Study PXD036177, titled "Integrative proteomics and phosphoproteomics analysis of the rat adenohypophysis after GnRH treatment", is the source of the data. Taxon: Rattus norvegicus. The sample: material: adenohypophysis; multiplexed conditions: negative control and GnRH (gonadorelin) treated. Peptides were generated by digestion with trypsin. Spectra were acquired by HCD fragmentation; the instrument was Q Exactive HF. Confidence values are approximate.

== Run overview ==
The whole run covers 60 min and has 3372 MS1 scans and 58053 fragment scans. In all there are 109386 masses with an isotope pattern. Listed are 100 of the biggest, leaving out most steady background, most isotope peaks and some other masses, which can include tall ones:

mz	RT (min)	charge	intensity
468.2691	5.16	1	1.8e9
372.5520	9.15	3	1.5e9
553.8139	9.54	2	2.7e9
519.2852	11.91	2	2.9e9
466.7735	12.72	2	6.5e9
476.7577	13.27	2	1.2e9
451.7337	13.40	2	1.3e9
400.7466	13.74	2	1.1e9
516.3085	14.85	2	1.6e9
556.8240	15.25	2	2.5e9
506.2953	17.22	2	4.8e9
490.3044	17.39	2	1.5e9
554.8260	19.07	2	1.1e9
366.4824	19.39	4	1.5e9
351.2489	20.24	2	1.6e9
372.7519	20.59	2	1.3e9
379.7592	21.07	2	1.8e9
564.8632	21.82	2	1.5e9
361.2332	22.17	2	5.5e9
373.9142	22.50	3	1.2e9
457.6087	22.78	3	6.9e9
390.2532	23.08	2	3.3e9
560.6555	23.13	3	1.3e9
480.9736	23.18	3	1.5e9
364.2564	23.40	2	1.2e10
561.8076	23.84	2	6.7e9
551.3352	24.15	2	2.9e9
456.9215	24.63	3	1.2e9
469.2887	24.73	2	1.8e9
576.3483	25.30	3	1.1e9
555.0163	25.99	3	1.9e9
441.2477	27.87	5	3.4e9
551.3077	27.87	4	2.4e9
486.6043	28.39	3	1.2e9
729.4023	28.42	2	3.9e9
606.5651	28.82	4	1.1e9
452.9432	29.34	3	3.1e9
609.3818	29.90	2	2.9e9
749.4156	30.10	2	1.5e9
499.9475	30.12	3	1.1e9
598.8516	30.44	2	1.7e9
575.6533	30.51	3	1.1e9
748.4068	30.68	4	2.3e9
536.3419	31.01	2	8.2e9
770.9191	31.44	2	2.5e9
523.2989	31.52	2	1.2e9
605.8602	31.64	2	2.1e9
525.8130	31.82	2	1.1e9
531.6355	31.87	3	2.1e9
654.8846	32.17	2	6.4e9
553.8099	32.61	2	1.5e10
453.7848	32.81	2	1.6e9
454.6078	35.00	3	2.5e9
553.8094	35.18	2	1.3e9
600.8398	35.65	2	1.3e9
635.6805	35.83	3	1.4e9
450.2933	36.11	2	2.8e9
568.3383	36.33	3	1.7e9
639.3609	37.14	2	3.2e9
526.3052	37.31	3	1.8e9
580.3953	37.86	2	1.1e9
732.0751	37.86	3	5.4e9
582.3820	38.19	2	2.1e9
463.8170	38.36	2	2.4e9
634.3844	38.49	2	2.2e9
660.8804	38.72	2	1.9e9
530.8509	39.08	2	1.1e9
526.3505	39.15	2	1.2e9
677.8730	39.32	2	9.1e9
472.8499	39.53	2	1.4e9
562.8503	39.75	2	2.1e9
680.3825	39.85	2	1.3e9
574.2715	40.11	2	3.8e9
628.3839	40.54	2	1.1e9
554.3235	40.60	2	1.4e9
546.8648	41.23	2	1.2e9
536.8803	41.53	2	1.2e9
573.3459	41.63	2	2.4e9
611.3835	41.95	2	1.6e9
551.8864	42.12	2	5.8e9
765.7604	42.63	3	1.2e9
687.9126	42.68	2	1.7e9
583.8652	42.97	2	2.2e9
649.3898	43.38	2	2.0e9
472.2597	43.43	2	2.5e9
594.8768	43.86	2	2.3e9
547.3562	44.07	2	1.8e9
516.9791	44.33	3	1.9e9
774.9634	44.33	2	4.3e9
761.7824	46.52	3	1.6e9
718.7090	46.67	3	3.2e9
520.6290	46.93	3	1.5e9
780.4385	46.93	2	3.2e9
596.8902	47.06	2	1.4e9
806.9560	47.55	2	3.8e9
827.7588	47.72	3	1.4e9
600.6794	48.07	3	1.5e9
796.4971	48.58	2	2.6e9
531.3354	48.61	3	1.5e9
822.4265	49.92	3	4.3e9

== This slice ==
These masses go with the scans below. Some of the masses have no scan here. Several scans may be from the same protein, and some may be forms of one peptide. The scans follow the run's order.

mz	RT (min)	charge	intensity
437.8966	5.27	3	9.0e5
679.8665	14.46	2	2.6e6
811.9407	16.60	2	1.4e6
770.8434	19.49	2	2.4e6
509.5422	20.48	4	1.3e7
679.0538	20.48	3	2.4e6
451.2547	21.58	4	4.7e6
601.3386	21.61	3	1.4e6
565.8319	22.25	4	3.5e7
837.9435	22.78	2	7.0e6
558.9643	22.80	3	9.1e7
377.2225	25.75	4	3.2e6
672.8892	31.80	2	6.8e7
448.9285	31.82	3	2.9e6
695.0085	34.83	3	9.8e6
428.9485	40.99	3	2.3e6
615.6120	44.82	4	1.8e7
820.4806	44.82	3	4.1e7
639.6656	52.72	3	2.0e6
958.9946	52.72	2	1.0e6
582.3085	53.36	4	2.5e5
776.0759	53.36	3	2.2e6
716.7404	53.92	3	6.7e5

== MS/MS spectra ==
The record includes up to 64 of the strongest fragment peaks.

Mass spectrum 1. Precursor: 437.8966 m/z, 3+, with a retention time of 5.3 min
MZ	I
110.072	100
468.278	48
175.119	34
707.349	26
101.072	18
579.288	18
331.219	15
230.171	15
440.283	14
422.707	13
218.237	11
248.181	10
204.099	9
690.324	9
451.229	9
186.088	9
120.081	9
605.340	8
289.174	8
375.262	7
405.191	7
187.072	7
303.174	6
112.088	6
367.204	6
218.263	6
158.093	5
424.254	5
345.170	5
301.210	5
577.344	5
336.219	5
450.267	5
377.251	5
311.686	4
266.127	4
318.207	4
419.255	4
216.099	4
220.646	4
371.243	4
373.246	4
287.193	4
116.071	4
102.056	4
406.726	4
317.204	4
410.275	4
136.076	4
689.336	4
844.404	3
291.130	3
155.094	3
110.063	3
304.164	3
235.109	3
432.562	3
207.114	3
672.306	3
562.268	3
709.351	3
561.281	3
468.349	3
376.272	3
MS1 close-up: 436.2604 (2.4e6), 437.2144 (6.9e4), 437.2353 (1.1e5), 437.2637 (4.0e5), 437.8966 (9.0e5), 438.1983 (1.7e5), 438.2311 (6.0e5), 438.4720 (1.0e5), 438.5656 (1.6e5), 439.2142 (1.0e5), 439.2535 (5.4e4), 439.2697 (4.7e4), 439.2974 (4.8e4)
Explained peaks:
101.072	imm(Q)
102.056	imm(E)
110.072	imm(H)
112.088	imm(R-NH3)
120.081	imm(F)
158.093	y_1-NH3
175.119	y_1
230.171	tag ion
266.127	int(HQ)
303.174	b_3++
304.164	y_2
331.219	b_1
345.170	y_5-H2O++
367.204	b_4++
422.707	y_6++
440.283	a_2
450.267	b_2-H2O
451.229	y_3
468.278	b_2
561.281	y_4-H2O
562.268	y_4-NH3
577.344	a_3
579.288	y_4
605.340	b_3
689.336	y_5-H2O
690.324	y_5-NH3
707.349	y_5
844.404	y_6
Ranking:
1. (+229.16)-THHQQFER (firm, 99%)
Protein: UTP14A small subunit processome component (Utp14a, A0A8I6AJ81)

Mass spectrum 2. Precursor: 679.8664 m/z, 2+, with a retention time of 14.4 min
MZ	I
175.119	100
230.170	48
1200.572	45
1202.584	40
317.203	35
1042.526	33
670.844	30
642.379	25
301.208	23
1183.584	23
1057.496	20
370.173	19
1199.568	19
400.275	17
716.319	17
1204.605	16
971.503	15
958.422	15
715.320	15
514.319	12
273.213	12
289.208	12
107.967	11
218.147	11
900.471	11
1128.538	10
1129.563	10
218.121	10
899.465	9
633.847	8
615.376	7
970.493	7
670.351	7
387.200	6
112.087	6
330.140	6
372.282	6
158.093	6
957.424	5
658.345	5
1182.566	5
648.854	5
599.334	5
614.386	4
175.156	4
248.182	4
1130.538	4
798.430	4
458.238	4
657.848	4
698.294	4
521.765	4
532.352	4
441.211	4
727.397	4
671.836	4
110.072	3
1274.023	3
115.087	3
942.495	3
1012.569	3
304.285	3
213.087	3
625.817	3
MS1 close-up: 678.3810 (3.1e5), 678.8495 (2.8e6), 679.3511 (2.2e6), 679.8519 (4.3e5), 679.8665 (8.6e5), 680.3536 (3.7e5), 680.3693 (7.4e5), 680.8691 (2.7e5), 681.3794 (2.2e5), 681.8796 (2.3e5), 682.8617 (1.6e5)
Explained peaks:
112.087	imm(R-NH3)
158.093	y_1-NH3
175.119	y_1
230.170	tag ion
289.208	a_1
317.203	b_1
330.140	y_3-NH3
521.765	y_10++
599.334	b_4
727.397	b_5
798.430	b_6
1012.569	b_8
1042.526	y_10
Ranking:
1. (+229.16)-SPGQQATIGDR (firm, 99%)
Protein: non-specific serine/threonine protein kinase (Mast4, A0ABK0M1X8)

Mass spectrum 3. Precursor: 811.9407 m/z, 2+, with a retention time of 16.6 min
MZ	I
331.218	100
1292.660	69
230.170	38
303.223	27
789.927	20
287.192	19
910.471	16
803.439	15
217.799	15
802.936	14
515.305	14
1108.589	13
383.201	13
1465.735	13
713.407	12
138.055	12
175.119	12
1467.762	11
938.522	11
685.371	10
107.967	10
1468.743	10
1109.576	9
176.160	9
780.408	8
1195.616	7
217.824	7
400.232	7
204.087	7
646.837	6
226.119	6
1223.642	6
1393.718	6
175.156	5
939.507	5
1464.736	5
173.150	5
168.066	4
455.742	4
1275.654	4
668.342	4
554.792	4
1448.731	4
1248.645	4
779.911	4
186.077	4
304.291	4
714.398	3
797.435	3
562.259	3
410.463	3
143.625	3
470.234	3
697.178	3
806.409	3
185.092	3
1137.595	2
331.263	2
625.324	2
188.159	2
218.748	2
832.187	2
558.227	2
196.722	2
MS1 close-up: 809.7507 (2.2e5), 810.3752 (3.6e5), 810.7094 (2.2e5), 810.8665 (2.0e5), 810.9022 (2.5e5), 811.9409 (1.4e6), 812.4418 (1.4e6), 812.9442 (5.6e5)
Explained peaks:
175.119	y_1
185.092	int(PS)
226.119	int(PQ)
230.170	tag ion
303.223	a_1
331.218	b_1
383.201	y_3-NH3
400.232	y_3
455.742	y_8++
470.234	y_4-NH3
515.305	b_3
554.792	y_10++
646.837	y_12++
668.342	y_6-NH3
685.371	y_6
713.407	b_5
802.936	precursor-H2O++
803.439	precursor-NH3++
910.471	y_8
938.522	b_7
1108.589	y_10
1195.616	y_11
1223.642	b_10
1275.654	y_12-NH3
1292.660	y_12
1448.731	b_12
Ranking:
1. (+229.16)-TPSPTPQPTSPQR (firm, 99%)
Protein: non-specific serine/threonine protein kinase (Mast4, A0ABK0M1X8)

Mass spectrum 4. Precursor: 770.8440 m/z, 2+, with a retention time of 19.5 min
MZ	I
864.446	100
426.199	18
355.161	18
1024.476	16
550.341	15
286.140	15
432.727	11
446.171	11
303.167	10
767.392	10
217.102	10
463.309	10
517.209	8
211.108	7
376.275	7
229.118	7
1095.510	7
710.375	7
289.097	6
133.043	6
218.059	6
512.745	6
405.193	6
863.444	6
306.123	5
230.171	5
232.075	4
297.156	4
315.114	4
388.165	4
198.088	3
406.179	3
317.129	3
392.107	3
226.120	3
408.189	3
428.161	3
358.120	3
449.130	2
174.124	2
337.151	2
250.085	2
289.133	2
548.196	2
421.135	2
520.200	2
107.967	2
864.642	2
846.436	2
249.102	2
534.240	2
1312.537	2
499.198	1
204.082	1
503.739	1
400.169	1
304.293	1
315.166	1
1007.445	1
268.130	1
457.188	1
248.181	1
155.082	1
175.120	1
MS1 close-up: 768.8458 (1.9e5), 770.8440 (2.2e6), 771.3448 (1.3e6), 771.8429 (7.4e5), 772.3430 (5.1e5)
Explained peaks:
133.043	imm(C(cam))
155.082	int(PG)
204.082	int(C(+57.02)A-CO)
211.108	b_2-H2O
218.059	int(GC(+57.02))
229.118	b_2
230.171	tag ion
232.075	int(C(+57.02)A)
268.130	b_3-H2O
286.140	b_3
289.097	int(GC(+57.02)A)
315.114	int(C(+57.02)PG)
317.129	int(VGC(+57.02))
376.275	y_1
388.165	int(VGC(+57.02)A)
392.107	int(C(+57.02)AC(+57.02))
428.161	b_4-H2O
432.727	y_6++
446.171	b_4
449.130	int(GC(+57.02)AC(+57.02))
463.309	y_2
499.198	b_5-H2O
503.739	y_7-H2O++
512.745	y_7++
517.209	b_5
550.341	y_3
710.375	y_4
767.392	y_5
846.436	y_6-H2O
864.446	y_6
1007.445	y_7-NH3
1024.476	y_7
1095.510	y_8
Ranking:
1. (+42.01)-SVGC(+57.02)AC(+57.02)PGC(+57.02)SSK(+229.16) (firm, 99%)
Protein: Ldb1 protein (Ldb1, B2RYF3)

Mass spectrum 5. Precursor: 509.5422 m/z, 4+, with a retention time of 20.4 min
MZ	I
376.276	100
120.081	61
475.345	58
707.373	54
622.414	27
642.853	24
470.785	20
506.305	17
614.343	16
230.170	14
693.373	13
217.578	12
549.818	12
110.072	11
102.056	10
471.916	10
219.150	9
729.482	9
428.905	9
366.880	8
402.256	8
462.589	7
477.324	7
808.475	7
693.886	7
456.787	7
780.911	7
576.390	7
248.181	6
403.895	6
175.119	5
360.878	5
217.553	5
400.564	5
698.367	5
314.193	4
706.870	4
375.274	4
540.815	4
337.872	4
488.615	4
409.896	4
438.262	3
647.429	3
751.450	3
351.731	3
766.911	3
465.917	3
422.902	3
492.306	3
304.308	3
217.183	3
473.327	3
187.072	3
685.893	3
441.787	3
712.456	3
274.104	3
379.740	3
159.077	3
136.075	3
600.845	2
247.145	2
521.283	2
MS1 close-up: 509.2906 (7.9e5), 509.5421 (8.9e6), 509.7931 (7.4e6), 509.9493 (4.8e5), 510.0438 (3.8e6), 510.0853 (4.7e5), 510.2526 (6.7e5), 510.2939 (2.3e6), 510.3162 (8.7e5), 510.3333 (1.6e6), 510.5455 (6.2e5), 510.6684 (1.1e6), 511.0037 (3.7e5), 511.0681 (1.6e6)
Explained peaks:
102.056	imm(E)
110.072	imm(H)
120.081	imm(F)
159.077	int(AS)
187.072	int(EG)
219.150	int(FV-CO)
230.170	tag ion
247.145	int(FV)
274.104	int(SEG)
314.193	b_4+++
337.872	b_5+++
366.880	b_6+++
376.276	y_1
402.256	b_3++
409.896	b_7+++
428.905	b_8+++
470.785	b_4++
471.916	b_9+++
475.345	y_2
506.305	b_5++
540.815	b_6-H2O++
549.818	b_6++
614.343	b_7++
622.414	y_3
642.853	b_8++
698.367	b_9-H2O++
707.373	b_9++
751.450	y_4
780.911	b_10++
808.475	y_5
Ranking:
1. (+229.16)-K(+229.16)SEHASEGEFVK(+229.16) (firm, 99%)
Protein: Basigin (Bsg, P26453)

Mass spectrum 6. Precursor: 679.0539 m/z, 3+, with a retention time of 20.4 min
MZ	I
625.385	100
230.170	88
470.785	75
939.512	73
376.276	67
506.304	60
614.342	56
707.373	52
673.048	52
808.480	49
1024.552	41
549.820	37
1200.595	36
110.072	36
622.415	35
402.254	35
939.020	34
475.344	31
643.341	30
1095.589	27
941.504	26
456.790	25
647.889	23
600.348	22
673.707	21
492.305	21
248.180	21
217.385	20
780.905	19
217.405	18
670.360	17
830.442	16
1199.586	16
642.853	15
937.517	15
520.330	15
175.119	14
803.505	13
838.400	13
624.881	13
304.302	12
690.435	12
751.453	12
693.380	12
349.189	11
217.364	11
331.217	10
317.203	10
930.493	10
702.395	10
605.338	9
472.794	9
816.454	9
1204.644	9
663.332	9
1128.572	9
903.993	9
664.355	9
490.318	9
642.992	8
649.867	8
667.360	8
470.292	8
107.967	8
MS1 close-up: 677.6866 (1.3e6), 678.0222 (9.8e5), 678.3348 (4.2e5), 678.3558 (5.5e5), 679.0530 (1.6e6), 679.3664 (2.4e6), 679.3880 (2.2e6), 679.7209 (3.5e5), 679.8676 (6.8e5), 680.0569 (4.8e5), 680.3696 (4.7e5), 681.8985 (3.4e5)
Same neutral mass as scan 5, at another charge and at about the same time. Shared peaks include that scan's b_8++, b_9++, b_10++, y_1, y_2, y_3, y_4 and y_5.
Explained peaks:
110.072	imm(H)
230.170	tag ion
376.276	y_1
402.254	b_3++
470.785	b_4++
475.344	y_2
506.304	b_5++
549.820	b_6++
605.338	b_7-H2O++
614.342	b_7++
622.415	y_3
642.853	b_8++
673.048	precursor-H2O+++
707.373	b_9++
751.453	y_4
780.905	b_10++
803.505	b_3
808.480	y_5
830.442	b_11++
937.517	y_6
1024.552	y_7
1095.589	y_8
Ranking:
1. (+229.16)-K(+229.16)SEHASEGEFVK(+229.16) (firm, 99%)
Protein: Basigin (Bsg, P26453)

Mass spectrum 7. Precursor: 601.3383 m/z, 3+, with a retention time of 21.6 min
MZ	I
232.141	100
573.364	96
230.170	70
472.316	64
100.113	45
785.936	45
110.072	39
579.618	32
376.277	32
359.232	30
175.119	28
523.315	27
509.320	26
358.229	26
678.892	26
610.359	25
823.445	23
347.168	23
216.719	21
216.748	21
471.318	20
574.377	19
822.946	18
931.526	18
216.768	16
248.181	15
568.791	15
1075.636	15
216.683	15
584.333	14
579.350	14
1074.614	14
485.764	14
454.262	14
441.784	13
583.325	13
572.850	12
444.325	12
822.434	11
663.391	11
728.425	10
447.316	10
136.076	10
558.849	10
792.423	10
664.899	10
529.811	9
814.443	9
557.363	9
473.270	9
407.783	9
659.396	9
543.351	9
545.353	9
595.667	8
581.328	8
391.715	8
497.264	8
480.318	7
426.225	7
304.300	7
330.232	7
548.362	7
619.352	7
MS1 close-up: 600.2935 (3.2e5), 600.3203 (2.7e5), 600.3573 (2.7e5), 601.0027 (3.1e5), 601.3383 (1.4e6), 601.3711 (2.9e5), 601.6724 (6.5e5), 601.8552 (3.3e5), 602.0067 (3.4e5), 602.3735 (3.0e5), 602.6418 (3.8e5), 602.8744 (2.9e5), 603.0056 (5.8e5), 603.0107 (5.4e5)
Explained peaks:
110.072	imm(H)
175.119	y_1
230.170	tag ion
232.141	y_2
347.168	y_3
407.783	b_3++
595.667	precursor-NH3+++
610.359	b_6++
678.892	b_7++
728.425	b_8++
785.936	b_9++
814.443	b_10++
Ranking:
1. (+229.16)-K(+229.16)VQEFEHVN(+0.98)GR (firm, 99%)
Protein: Chromodomain-helicase-DNA-binding protein 4 (Chd4, E9PU01)

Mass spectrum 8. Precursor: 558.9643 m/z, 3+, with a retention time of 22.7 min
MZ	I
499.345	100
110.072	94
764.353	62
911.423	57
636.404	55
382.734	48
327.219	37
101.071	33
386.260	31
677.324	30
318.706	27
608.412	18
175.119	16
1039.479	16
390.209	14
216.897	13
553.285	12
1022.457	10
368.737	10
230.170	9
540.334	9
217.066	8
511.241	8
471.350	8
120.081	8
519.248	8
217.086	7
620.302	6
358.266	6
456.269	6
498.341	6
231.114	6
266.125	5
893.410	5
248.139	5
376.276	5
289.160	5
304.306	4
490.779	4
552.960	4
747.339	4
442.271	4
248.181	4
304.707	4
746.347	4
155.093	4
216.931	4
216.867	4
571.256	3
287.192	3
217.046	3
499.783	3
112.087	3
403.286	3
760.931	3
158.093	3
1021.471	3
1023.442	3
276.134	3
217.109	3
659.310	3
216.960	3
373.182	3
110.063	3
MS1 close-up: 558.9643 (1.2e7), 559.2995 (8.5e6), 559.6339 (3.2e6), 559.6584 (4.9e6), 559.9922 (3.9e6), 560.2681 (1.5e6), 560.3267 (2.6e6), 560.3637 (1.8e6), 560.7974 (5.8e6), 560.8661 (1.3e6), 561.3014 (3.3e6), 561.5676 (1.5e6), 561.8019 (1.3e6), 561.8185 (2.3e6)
Explained peaks:
101.071	imm(Q)
110.072	imm(H)
112.087	imm(R-NH3)
120.081	imm(F)
158.093	y_1-NH3
175.119	y_1
230.170	tag ion
248.139	int(QF-CO)
266.125	int(HQ)
276.134	int(QF)
287.192	b_1
289.160	y_2
318.706	b_4++
358.266	a_2
373.182	y_3-NH3
382.734	b_5++
386.260	b_2
390.209	y_3
456.269	b_6++
471.350	a_3
490.779	b_7-H2O++
499.345	b_3
499.783	b_7++
511.241	y_9-H2O++
519.248	y_4
552.960	precursor-H2O+++
553.285	precursor-NH3+++
608.412	a_4
620.302	y_5
636.404	b_4
659.310	y_6-H2O
677.324	y_6
746.347	y_7-H2O
764.353	y_7
893.410	y_8-H2O
911.423	y_8
1021.471	y_9-H2O
1022.457	y_9-NH3
1039.479	y_9
Ranking:
1. (+229.16)-GVLHQFSGTETNR (firm, 99%)
Protein: Adenylate kinase 4, mitochondrial (Ak4, Q9WUS0)

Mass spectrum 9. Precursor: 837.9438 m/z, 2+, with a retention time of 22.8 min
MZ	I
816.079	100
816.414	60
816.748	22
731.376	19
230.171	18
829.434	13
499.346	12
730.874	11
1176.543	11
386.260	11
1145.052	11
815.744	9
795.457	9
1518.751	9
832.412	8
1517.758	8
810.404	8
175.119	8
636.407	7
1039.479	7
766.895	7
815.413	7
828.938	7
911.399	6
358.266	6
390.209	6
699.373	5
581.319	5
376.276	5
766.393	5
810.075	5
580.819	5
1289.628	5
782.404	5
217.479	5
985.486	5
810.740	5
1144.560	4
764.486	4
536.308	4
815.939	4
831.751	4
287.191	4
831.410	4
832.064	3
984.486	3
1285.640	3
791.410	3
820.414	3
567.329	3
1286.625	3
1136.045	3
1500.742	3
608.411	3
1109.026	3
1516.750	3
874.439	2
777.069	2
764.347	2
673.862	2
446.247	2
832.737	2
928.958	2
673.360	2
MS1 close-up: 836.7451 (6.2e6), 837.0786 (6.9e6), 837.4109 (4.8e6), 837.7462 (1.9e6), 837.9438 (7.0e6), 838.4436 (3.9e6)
Same neutral mass as scan 8, in a different charge state and at about the same time. The peaks in common include that scan's b_1, b_2, b_3, b_4, y_1, y_3, y_7 and y_9.
Explained peaks:
175.119	y_1
230.171	tag ion
287.191	b_1
358.266	a_2
386.260	b_2
390.209	y_3
499.346	b_3
608.411	a_4
636.407	b_4
764.347	y_7
828.938	precursor-H2O++
829.434	precursor-NH3++
1039.479	y_9
1176.543	y_10
1289.628	y_11
1500.742	b_12
Ranking:
1. (+229.16)-GVLHQFSGTETNR (firm, 99%)
Protein: Adenylate kinase 4, mitochondrial (Ak4, Q9WUS0)

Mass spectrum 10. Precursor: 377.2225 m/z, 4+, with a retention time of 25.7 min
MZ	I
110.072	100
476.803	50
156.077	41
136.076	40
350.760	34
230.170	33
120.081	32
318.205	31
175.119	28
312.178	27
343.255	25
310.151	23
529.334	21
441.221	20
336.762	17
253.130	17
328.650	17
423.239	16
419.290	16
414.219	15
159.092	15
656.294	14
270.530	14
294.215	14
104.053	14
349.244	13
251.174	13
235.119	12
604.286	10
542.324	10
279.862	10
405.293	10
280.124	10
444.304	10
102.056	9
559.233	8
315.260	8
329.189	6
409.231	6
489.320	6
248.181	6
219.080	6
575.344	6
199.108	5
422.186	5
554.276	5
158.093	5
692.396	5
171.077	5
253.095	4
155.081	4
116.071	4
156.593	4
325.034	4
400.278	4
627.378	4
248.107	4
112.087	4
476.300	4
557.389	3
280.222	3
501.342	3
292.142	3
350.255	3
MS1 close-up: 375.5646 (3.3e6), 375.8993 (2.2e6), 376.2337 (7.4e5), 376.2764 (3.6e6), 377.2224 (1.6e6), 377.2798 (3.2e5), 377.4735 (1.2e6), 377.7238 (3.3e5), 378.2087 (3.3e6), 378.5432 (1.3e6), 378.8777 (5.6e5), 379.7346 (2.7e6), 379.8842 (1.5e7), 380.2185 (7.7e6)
Explained peaks:
104.053	imm(M)
110.072	imm(H)
155.081	int(GP)
156.077	y_1
230.170	tag ion
235.119	y_2-H2O
253.095	int(HD)
253.130	y_2
279.862	b_3+++
292.142	y_3-H2O
294.215	b_1++
310.151	y_3
318.205	b_4+++
350.760	b_2++
419.290	b_3++
423.239	y_4
476.803	b_4++
542.324	b_5++
554.276	y_5
627.378	b_7++
Ranking:
1. (+229.16)-K(+229.16)LHDMLGPH (firm, 99%)
Protein: Chromodomain-helicase-DNA-binding protein 4 (Chd4, E9PU01)

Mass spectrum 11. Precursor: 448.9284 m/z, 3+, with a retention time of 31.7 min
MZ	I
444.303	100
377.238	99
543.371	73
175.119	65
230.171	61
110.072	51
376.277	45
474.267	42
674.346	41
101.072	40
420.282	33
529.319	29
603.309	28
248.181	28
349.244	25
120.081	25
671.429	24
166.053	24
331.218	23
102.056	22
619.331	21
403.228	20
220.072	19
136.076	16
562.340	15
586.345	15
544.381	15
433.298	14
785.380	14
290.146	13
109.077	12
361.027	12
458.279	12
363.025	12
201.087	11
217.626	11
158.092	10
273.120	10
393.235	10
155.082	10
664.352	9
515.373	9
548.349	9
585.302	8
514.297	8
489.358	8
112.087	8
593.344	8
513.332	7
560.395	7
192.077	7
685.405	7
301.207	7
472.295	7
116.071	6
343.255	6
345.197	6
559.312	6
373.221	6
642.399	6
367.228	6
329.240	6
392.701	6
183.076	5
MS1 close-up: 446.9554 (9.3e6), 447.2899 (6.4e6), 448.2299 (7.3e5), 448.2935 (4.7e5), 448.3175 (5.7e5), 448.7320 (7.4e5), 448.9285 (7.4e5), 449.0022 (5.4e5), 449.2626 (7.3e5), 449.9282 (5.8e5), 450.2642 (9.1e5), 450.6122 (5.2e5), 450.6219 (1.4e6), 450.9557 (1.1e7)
Explained peaks:
101.072	imm(Q)
102.056	imm(E)
112.087	imm(R-NH3)
158.092	y_1-NH3
175.119	y_1
230.171	tag ion
273.120	y_2-NH3
290.146	y_2
331.218	b_1
392.701	y_7-H2O++
403.228	y_3
444.303	b_2
474.267	y_4
515.373	a_3
543.371	b_3
585.302	y_5-H2O
603.309	y_5
671.429	b_4
674.346	y_6
785.380	y_7-NH3
Ranking:
1. (+229.16)-TLVQAEALDR (firm, 99%)
Protein: Adenylate kinase 4, mitochondrial (Ak4, Q9WUS0)

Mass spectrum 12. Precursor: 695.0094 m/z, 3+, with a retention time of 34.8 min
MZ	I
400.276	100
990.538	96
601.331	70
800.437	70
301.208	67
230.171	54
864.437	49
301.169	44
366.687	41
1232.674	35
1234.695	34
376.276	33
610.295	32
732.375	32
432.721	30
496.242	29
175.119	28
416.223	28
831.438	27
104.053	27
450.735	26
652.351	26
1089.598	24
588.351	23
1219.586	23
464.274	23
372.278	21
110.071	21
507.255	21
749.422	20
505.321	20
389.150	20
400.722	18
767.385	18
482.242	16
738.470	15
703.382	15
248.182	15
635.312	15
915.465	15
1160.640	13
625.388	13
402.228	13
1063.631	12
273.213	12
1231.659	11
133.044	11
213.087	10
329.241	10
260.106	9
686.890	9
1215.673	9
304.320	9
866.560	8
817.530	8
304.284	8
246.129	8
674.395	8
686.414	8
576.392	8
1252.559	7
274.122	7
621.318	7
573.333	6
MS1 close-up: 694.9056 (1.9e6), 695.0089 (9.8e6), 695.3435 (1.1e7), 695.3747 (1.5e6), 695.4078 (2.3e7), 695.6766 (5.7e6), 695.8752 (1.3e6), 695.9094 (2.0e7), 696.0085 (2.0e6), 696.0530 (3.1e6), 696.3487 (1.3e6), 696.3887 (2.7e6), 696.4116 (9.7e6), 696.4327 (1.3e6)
Explained peaks:
104.053	imm(M)
110.071	imm(H)
133.044	imm(C(cam))
213.087	int(DP)
230.171	tag ion
246.129	int(C(+57.02)L-CO)
260.106	int(VC(+57.02))
273.213	a_1
274.122	int(C(+57.02)L)
301.169	b_3++
301.208	b_1
366.687	b_4++
376.276	y_1
389.150	int(C(+57.02)LD)
400.722	y_5-CH4SO++
416.223	b_5++
432.721	y_5++
464.274	b_2
496.242	b_6++
505.321	y_2
573.333	a_3
601.331	b_3
610.295	b_8++
652.351	y_3
703.382	y_4-CH4SO
732.375	b_4
767.385	y_4
800.437	y_5-CH4SO
831.438	b_5
864.437	y_5
915.465	y_6-CH4SO
1219.586	b_8
1252.559	y_8
Ranking:
1. (+229.16)-AYHMVC(+57.02)LDPDM(+15.99)EK(+229.16) (firm, 99%)
Protein: Chromodomain-helicase-DNA-binding protein 4 (Chd4, E9PU01)

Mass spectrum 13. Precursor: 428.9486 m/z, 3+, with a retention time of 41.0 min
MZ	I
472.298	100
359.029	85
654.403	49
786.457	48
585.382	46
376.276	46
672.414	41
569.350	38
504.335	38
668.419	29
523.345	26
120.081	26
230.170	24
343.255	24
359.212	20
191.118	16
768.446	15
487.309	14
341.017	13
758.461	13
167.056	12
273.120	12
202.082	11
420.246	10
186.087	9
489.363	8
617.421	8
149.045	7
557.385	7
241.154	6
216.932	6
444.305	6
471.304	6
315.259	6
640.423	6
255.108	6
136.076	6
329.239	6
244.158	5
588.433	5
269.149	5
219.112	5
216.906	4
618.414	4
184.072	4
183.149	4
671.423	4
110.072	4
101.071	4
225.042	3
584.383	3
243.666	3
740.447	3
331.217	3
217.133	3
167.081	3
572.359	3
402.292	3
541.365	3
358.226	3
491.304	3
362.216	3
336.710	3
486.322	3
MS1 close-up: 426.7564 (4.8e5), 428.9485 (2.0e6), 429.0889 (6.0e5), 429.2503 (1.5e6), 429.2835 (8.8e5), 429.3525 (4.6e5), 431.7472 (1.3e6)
Explained peaks:
101.071	imm(Q)
230.170	tag ion
244.158	y_2-NH3++
315.259	a_1
343.255	b_1
376.276	y_1
486.322	y_2-H2O
487.309	y_2-NH3
504.335	y_2
569.350	b_3
617.421	y_3
640.423	a_4
668.419	b_4
Ranking:
1. (+229.16)-LPEVIQK(+229.16) (good, 95%)
Protein: a variant or close relative of Rcor3 protein (Rcor3, B5DFE7)

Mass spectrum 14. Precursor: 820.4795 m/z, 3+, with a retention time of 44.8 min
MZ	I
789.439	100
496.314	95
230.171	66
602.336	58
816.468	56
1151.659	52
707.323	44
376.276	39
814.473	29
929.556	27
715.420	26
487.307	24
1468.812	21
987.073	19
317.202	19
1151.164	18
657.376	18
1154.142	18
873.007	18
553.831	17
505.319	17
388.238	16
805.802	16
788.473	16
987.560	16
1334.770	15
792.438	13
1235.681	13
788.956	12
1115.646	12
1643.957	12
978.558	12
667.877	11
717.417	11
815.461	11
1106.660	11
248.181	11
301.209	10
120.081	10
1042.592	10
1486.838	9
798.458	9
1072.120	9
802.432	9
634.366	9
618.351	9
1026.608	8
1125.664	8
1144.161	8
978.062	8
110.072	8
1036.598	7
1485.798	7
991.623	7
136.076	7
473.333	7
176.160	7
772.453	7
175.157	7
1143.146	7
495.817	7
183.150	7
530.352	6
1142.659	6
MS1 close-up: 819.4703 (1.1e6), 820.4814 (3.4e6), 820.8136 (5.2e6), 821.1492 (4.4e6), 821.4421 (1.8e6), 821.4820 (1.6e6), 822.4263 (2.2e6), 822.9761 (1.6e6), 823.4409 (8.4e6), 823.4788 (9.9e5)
Explained peaks:
230.171	tag ion
317.202	b_1
376.276	y_1
388.238	b_2
487.307	b_3
496.314	y_4++
505.319	y_2
553.831	y_5++
602.336	b_4
618.351	y_6++
634.366	y_3
667.877	y_7++
715.420	b_5
717.417	y_8++
788.473	a_6
798.458	b_6-H2O
814.473	precursor-H2O+++
816.468	b_6
873.007	y_11++
929.556	y_12++
978.062	b_14++
978.558	y_13-NH3++
987.073	y_13++
991.623	y_4
1026.608	b_8
1036.598	y_14++
1042.592	b_15++
1072.120	y_15++
1106.660	y_5
1125.664	b_9
1235.681	y_6
1334.770	y_7
1468.812	b_12
1643.957	y_10
Ranking:
1. (+229.16)-SAVDLTPIVVEDK(+229.16)EEK(+229.16) (firm, 99%)
Protein: Chromodomain-helicase-DNA-binding protein 4 (Chd4, E9PU01)

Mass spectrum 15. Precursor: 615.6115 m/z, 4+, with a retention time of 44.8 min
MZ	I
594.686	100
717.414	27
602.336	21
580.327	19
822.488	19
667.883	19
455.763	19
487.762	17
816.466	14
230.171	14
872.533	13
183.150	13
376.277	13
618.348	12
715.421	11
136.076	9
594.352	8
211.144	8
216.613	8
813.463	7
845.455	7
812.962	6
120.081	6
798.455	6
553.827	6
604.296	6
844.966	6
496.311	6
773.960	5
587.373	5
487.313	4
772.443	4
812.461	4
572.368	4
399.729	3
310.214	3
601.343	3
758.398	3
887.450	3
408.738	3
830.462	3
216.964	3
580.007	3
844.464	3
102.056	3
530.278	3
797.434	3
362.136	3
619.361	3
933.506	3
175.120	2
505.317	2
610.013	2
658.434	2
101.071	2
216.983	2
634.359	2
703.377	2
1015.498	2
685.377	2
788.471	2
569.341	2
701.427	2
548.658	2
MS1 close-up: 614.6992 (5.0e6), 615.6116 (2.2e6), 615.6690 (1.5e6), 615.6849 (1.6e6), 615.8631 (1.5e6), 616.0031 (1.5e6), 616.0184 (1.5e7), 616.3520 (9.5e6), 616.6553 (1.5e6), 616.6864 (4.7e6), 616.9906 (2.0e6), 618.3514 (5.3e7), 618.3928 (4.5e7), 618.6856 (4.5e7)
The same neutral mass as scan 14, at another charge and at about the same time. Shared peaks include scan 14's y_1, y_2, y_3, y_4++, y_5++, y_6++, y_7++ and y_8++.
Explained peaks:
102.056	imm(E)
230.171	tag ion
310.214	int(PIV)
376.277	y_1
487.313	b_3
496.311	y_4++
505.317	y_2
548.658	y_10+++
553.827	y_5++
602.336	b_4
618.348	y_6++
634.359	y_3
667.883	y_7++
715.421	b_5
717.414	y_8++
773.960	y_9++
788.471	a_6
798.455	b_6-H2O
816.466	b_6
822.488	y_10++
Ranking:
1. (+229.16)-SAVDLTPIVVEDK(+229.16)EEK(+229.16) (firm, 99%)
Protein: Chromodomain-helicase-DNA-binding protein 4 (Chd4, E9PU01)
Apparently also in the isolation window: (+229.16)-DC(+57.02)VLLQEDFLAHR/3 at m/z 615.66, with y_1 175.120, b_3 604.296, y_6 758.398, b_5 830.462, y_8 1015.498

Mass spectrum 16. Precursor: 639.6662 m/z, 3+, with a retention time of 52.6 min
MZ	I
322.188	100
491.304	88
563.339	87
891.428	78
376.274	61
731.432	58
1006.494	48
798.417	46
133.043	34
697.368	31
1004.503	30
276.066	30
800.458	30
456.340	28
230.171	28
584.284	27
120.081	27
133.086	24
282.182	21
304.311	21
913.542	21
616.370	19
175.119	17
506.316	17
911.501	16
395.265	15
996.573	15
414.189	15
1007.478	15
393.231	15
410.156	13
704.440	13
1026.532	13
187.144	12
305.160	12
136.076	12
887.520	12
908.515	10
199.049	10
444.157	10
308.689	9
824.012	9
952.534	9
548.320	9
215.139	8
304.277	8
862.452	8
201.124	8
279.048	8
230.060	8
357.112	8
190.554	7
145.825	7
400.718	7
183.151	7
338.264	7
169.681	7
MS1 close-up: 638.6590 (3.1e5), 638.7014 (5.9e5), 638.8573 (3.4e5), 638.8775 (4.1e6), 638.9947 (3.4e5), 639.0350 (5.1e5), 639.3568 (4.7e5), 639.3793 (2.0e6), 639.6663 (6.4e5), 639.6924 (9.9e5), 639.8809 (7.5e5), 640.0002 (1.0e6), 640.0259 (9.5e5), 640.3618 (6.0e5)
Explained peaks:
120.081	imm(F)
133.043	imm(C(cam))
136.076	imm(Y)
175.119	y_1
187.144	int(LT-CO)
215.139	int(LT)
230.171	tag ion
276.066	int(C(+57.02)D)
305.160	y_2-NH3
322.188	y_2
393.231	b_1
444.157	int(PAC(+57.02)D)
506.316	b_2
563.339	b_3
584.284	y_4
697.368	y_5
731.432	b_5
798.417	y_6
911.501	y_7
1006.494	b_7
1026.532	y_8
Ranking:
1. (+229.16)-YLGPAC(+57.02)DLTLFDFR (firm, 99%)
Protein: Methyl-CpG binding domain protein 1 (Cfap53, F1M6S6)

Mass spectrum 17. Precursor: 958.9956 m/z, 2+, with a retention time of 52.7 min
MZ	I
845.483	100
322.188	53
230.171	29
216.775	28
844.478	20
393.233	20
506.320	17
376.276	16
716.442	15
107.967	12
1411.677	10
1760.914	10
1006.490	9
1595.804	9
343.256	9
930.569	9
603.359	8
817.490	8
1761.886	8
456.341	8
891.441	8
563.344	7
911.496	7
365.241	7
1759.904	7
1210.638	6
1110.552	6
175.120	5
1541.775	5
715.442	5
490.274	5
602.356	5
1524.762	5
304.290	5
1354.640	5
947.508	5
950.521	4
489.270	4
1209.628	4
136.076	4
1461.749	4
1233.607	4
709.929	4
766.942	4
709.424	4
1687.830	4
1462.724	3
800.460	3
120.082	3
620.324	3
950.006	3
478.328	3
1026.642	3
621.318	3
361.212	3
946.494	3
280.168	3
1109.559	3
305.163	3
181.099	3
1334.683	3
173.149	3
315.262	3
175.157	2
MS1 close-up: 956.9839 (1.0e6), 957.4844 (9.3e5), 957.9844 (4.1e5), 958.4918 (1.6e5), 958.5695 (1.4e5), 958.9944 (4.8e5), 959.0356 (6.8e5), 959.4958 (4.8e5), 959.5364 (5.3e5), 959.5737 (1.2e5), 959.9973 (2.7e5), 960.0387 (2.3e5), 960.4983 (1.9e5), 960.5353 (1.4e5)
The same neutral mass as scan 16, at another charge and at about the same time. The peaks in common include scan 16's b_1, b_2, b_3, b_7, y_1, y_2 and y_7.
Explained peaks:
120.082	imm(F)
136.076	imm(Y)
175.120	y_1
230.171	tag ion
305.163	y_2-NH3
322.188	y_2
365.241	a_1
393.233	b_1
478.328	a_2
506.320	b_2
563.344	b_3
911.496	y_7
950.006	precursor-H2O++
1006.490	b_7
1354.640	y_11
1411.677	y_12
1524.762	y_13
1595.804	b_12
Ranking:
1. (+229.16)-YLGPAC(+57.02)DLTLFDFR (good, 90%)
Protein: Methyl-CpG binding domain protein 1 (Cfap53, F1M6S6)

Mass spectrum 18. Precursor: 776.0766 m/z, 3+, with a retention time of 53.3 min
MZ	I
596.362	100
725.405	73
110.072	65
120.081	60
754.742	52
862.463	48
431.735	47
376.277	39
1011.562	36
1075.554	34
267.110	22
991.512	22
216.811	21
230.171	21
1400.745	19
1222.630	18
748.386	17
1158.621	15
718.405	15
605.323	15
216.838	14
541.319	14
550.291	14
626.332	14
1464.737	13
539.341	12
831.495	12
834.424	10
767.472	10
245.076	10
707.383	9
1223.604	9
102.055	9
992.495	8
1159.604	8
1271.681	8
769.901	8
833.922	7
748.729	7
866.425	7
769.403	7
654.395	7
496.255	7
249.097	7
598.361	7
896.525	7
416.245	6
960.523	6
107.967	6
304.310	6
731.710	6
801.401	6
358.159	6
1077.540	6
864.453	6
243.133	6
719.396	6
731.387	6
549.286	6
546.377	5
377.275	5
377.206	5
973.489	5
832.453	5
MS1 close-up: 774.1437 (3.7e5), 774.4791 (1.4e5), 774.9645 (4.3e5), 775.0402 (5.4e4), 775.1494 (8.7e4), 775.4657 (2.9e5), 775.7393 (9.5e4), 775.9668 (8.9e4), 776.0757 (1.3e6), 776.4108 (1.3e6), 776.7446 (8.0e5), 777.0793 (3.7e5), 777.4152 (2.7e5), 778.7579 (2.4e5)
Explained peaks:
102.055	imm(E)
110.072	imm(H)
120.081	imm(F)
230.171	tag ion
243.133	int(LE)
245.076	int(ED)
249.097	int(EH-H2O)
267.110	int(EH)
358.159	int(LED)
376.277	y_1
377.206	b_1
431.735	y_5++
496.255	y_6++
539.341	y_2
541.319	b_3-CH4SO
596.362	y_3
605.323	b_3
626.332	y_8++
707.383	y_4-H2O
718.405	b_4
725.405	y_4
754.742	precursor-CH4SO+++
801.401	b_11++
831.495	b_5
862.463	y_5
896.525	b_6-CH4SO
960.523	b_6
973.489	y_6-H2O
991.512	y_6
1011.562	b_7-CH4SO
1075.554	b_7
1158.621	b_8-CH4SO
1222.630	b_8
1400.745	b_10-CH4SO
1464.737	b_10
Ranking:
1. (+229.16)-M(+15.99)LDLLEDFLEHEGYK(+229.16) (firm, 99%)
Protein: Chromodomain-helicase-DNA-binding protein 4 (Chd4, E9PU01)

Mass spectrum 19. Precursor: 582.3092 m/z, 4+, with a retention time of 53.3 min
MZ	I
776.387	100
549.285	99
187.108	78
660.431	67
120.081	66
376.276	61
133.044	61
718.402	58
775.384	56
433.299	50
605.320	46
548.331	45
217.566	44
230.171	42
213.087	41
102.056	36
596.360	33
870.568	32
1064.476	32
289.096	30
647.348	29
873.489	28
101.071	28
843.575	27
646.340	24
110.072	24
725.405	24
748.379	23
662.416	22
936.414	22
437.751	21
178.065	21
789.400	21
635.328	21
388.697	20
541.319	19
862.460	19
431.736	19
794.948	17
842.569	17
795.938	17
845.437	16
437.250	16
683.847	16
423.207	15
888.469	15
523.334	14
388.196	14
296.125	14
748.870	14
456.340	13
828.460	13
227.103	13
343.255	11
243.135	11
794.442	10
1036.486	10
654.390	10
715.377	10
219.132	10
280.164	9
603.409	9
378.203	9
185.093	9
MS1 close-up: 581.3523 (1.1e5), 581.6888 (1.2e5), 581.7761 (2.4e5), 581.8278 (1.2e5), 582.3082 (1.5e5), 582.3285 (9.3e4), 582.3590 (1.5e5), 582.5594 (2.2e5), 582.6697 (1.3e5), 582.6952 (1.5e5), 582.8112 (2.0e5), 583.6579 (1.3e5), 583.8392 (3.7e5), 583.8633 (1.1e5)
The same neutral mass as scan 18, at another charge and at about the same time. Recurring here: that scan's b_3, b_4, y_1, y_3, y_4, y_5 and y_5++.
Explained peaks:
102.056	imm(E)
110.072	imm(H)
120.081	imm(F)
230.171	tag ion
376.276	y_1
431.736	y_5++
541.319	b_3-CH4SO
596.360	y_3
605.320	b_3
683.847	y_9++
718.402	b_4
725.405	y_4
748.379	y_10++
845.437	y_5-NH3
862.460	y_5
Ranking:
1. (+229.16)-M(+15.99)LDLLEDFLEHEGYK(+229.16) (firm, 98%)
Protein: Chromodomain-helicase-DNA-binding protein 4 (Chd4, E9PU01)
Apparently also in the isolation window: (+229.16)-LLFGPLPDLDGK(+229.16)/3 at m/z 581.69, with y_2 433.299, b_2 456.340, b_3 603.409, b_4 660.431, b_6 870.568, y_6 873.489

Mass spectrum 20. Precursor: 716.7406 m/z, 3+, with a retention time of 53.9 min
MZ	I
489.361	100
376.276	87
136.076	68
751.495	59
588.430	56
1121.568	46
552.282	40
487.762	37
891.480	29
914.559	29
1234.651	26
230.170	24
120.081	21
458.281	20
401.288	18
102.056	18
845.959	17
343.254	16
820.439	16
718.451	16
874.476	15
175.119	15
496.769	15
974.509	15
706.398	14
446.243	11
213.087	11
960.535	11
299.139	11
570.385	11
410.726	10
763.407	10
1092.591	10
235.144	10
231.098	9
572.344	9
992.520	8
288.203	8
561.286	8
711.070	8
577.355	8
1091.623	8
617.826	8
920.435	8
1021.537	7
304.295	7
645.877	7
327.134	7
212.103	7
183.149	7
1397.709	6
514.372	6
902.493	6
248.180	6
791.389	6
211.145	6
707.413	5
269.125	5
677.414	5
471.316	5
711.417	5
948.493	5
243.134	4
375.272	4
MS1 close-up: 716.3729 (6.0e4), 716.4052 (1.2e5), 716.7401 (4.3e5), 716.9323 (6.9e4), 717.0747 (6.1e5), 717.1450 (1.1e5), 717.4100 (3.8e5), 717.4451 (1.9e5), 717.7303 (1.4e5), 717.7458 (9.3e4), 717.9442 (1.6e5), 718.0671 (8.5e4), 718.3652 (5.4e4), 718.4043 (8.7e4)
Explained peaks:
102.056	imm(E)
120.081	imm(F)
136.076	imm(Y)
213.087	int(TE-H2O)
230.170	tag ion
231.098	int(TE)
243.134	int(EL)
299.139	int(YY-CO)
327.134	int(YY)
376.276	y_1
489.361	y_2
577.355	b_3
588.430	y_3
706.398	b_4
711.070	precursor-NH3+++
751.495	y_4
820.439	b_6
891.480	b_7
914.559	y_5
974.509	b_8-H2O
992.520	b_8
1121.568	b_9
1234.651	b_10
1397.709	b_11
Ranking:
1. (+229.16)-SIFEGGATELYYVLK(+229.16) (firm, 98%)
Protein: Ldb1 protein (Ldb1, B2RYF3)

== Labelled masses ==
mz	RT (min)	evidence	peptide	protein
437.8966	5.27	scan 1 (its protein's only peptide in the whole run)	(+229.16)-THHQQFER	Utp14a (rests on one peptide)
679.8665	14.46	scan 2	(+229.16)-SPGQQATIGDR	Mast4
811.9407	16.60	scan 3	(+229.16)-TPSPTPQPTSPQR	Mast4
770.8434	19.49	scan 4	(+42.01)-SVGC(+57.02)AC(+57.02)PGC(+57.02)SSK(+229.16)	Ldb1
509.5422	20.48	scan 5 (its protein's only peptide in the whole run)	(+229.16)-K(+229.16)SEHASEGEFVK(+229.16)	Bsg (rests on one peptide)
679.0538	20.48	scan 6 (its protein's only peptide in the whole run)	(+229.16)-K(+229.16)SEHASEGEFVK(+229.16)	Bsg (rests on one peptide)
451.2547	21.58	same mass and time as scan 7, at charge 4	(+229.16)-K(+229.16)VQEFEHVN(+0.98)GR	Chd4
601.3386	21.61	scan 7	(+229.16)-K(+229.16)VQEFEHVN(+0.98)GR	Chd4
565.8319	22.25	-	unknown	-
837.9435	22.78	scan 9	(+229.16)-GVLHQFSGTETNR	Ak4
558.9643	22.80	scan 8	(+229.16)-GVLHQFSGTETNR	Ak4
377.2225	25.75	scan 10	(+229.16)-K(+229.16)LHDMLGPH	Chd4
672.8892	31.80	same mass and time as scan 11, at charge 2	(+229.16)-TLVQAEALDR	Ak4
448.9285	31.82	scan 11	(+229.16)-TLVQAEALDR	Ak4
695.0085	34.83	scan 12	(+229.16)-AYHMVC(+57.02)LDPDM(+15.99)EK(+229.16)	Chd4
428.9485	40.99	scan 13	(+229.16)-LPEVIQK(+229.16)	a variant or close relative of Rcor3
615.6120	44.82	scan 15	(+229.16)-SAVDLTPIVVEDK(+229.16)EEK(+229.16)	Chd4
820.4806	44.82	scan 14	(+229.16)-SAVDLTPIVVEDK(+229.16)EEK(+229.16)	Chd4
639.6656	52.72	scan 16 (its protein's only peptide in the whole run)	(+229.16)-YLGPAC(+57.02)DLTLFDFR	Cfap53 (rests on one peptide)
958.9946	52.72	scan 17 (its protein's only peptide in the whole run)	(+229.16)-YLGPAC(+57.02)DLTLFDFR	Cfap53 (rests on one peptide)
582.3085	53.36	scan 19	(+229.16)-M(+15.99)LDLLEDFLEHEGYK(+229.16)	Chd4
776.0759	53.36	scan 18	(+229.16)-M(+15.99)LDLLEDFLEHEGYK(+229.16)	Chd4
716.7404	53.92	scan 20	(+229.16)-SIFEGGATELYYVLK(+229.16)	Ldb1

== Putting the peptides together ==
- Scans 2 and 3: 2 peptides of non-specific serine/threonine protein kinase (Mast4, A0ABK0M1X8). These scans cover residues 1417-1429 and 2391-2401 of its 2654 residues.
- Scans 4 and 20: 2 peptides of Ldb1 protein (Ldb1, B2RYF3). These scans cover residues 60-71 and 188-202 of its 467 residues.
- Scans 7, 10, 12, 14, 15, 18 and 19: 5 peptides of Chromodomain-helicase-DNA-binding protein 4 (Chd4, E9PU01). These scans cover residues 391-403, 945-953, 1078-1092, 1505-1515 and 1664-1679 of its 1928 residues.
- Scans 8, 9 and 11: 2 peptides of Adenylate kinase 4, mitochondrial (Ak4, Q9WUS0). These scans cover residues 93-102 and 189-201 of its 223 residues.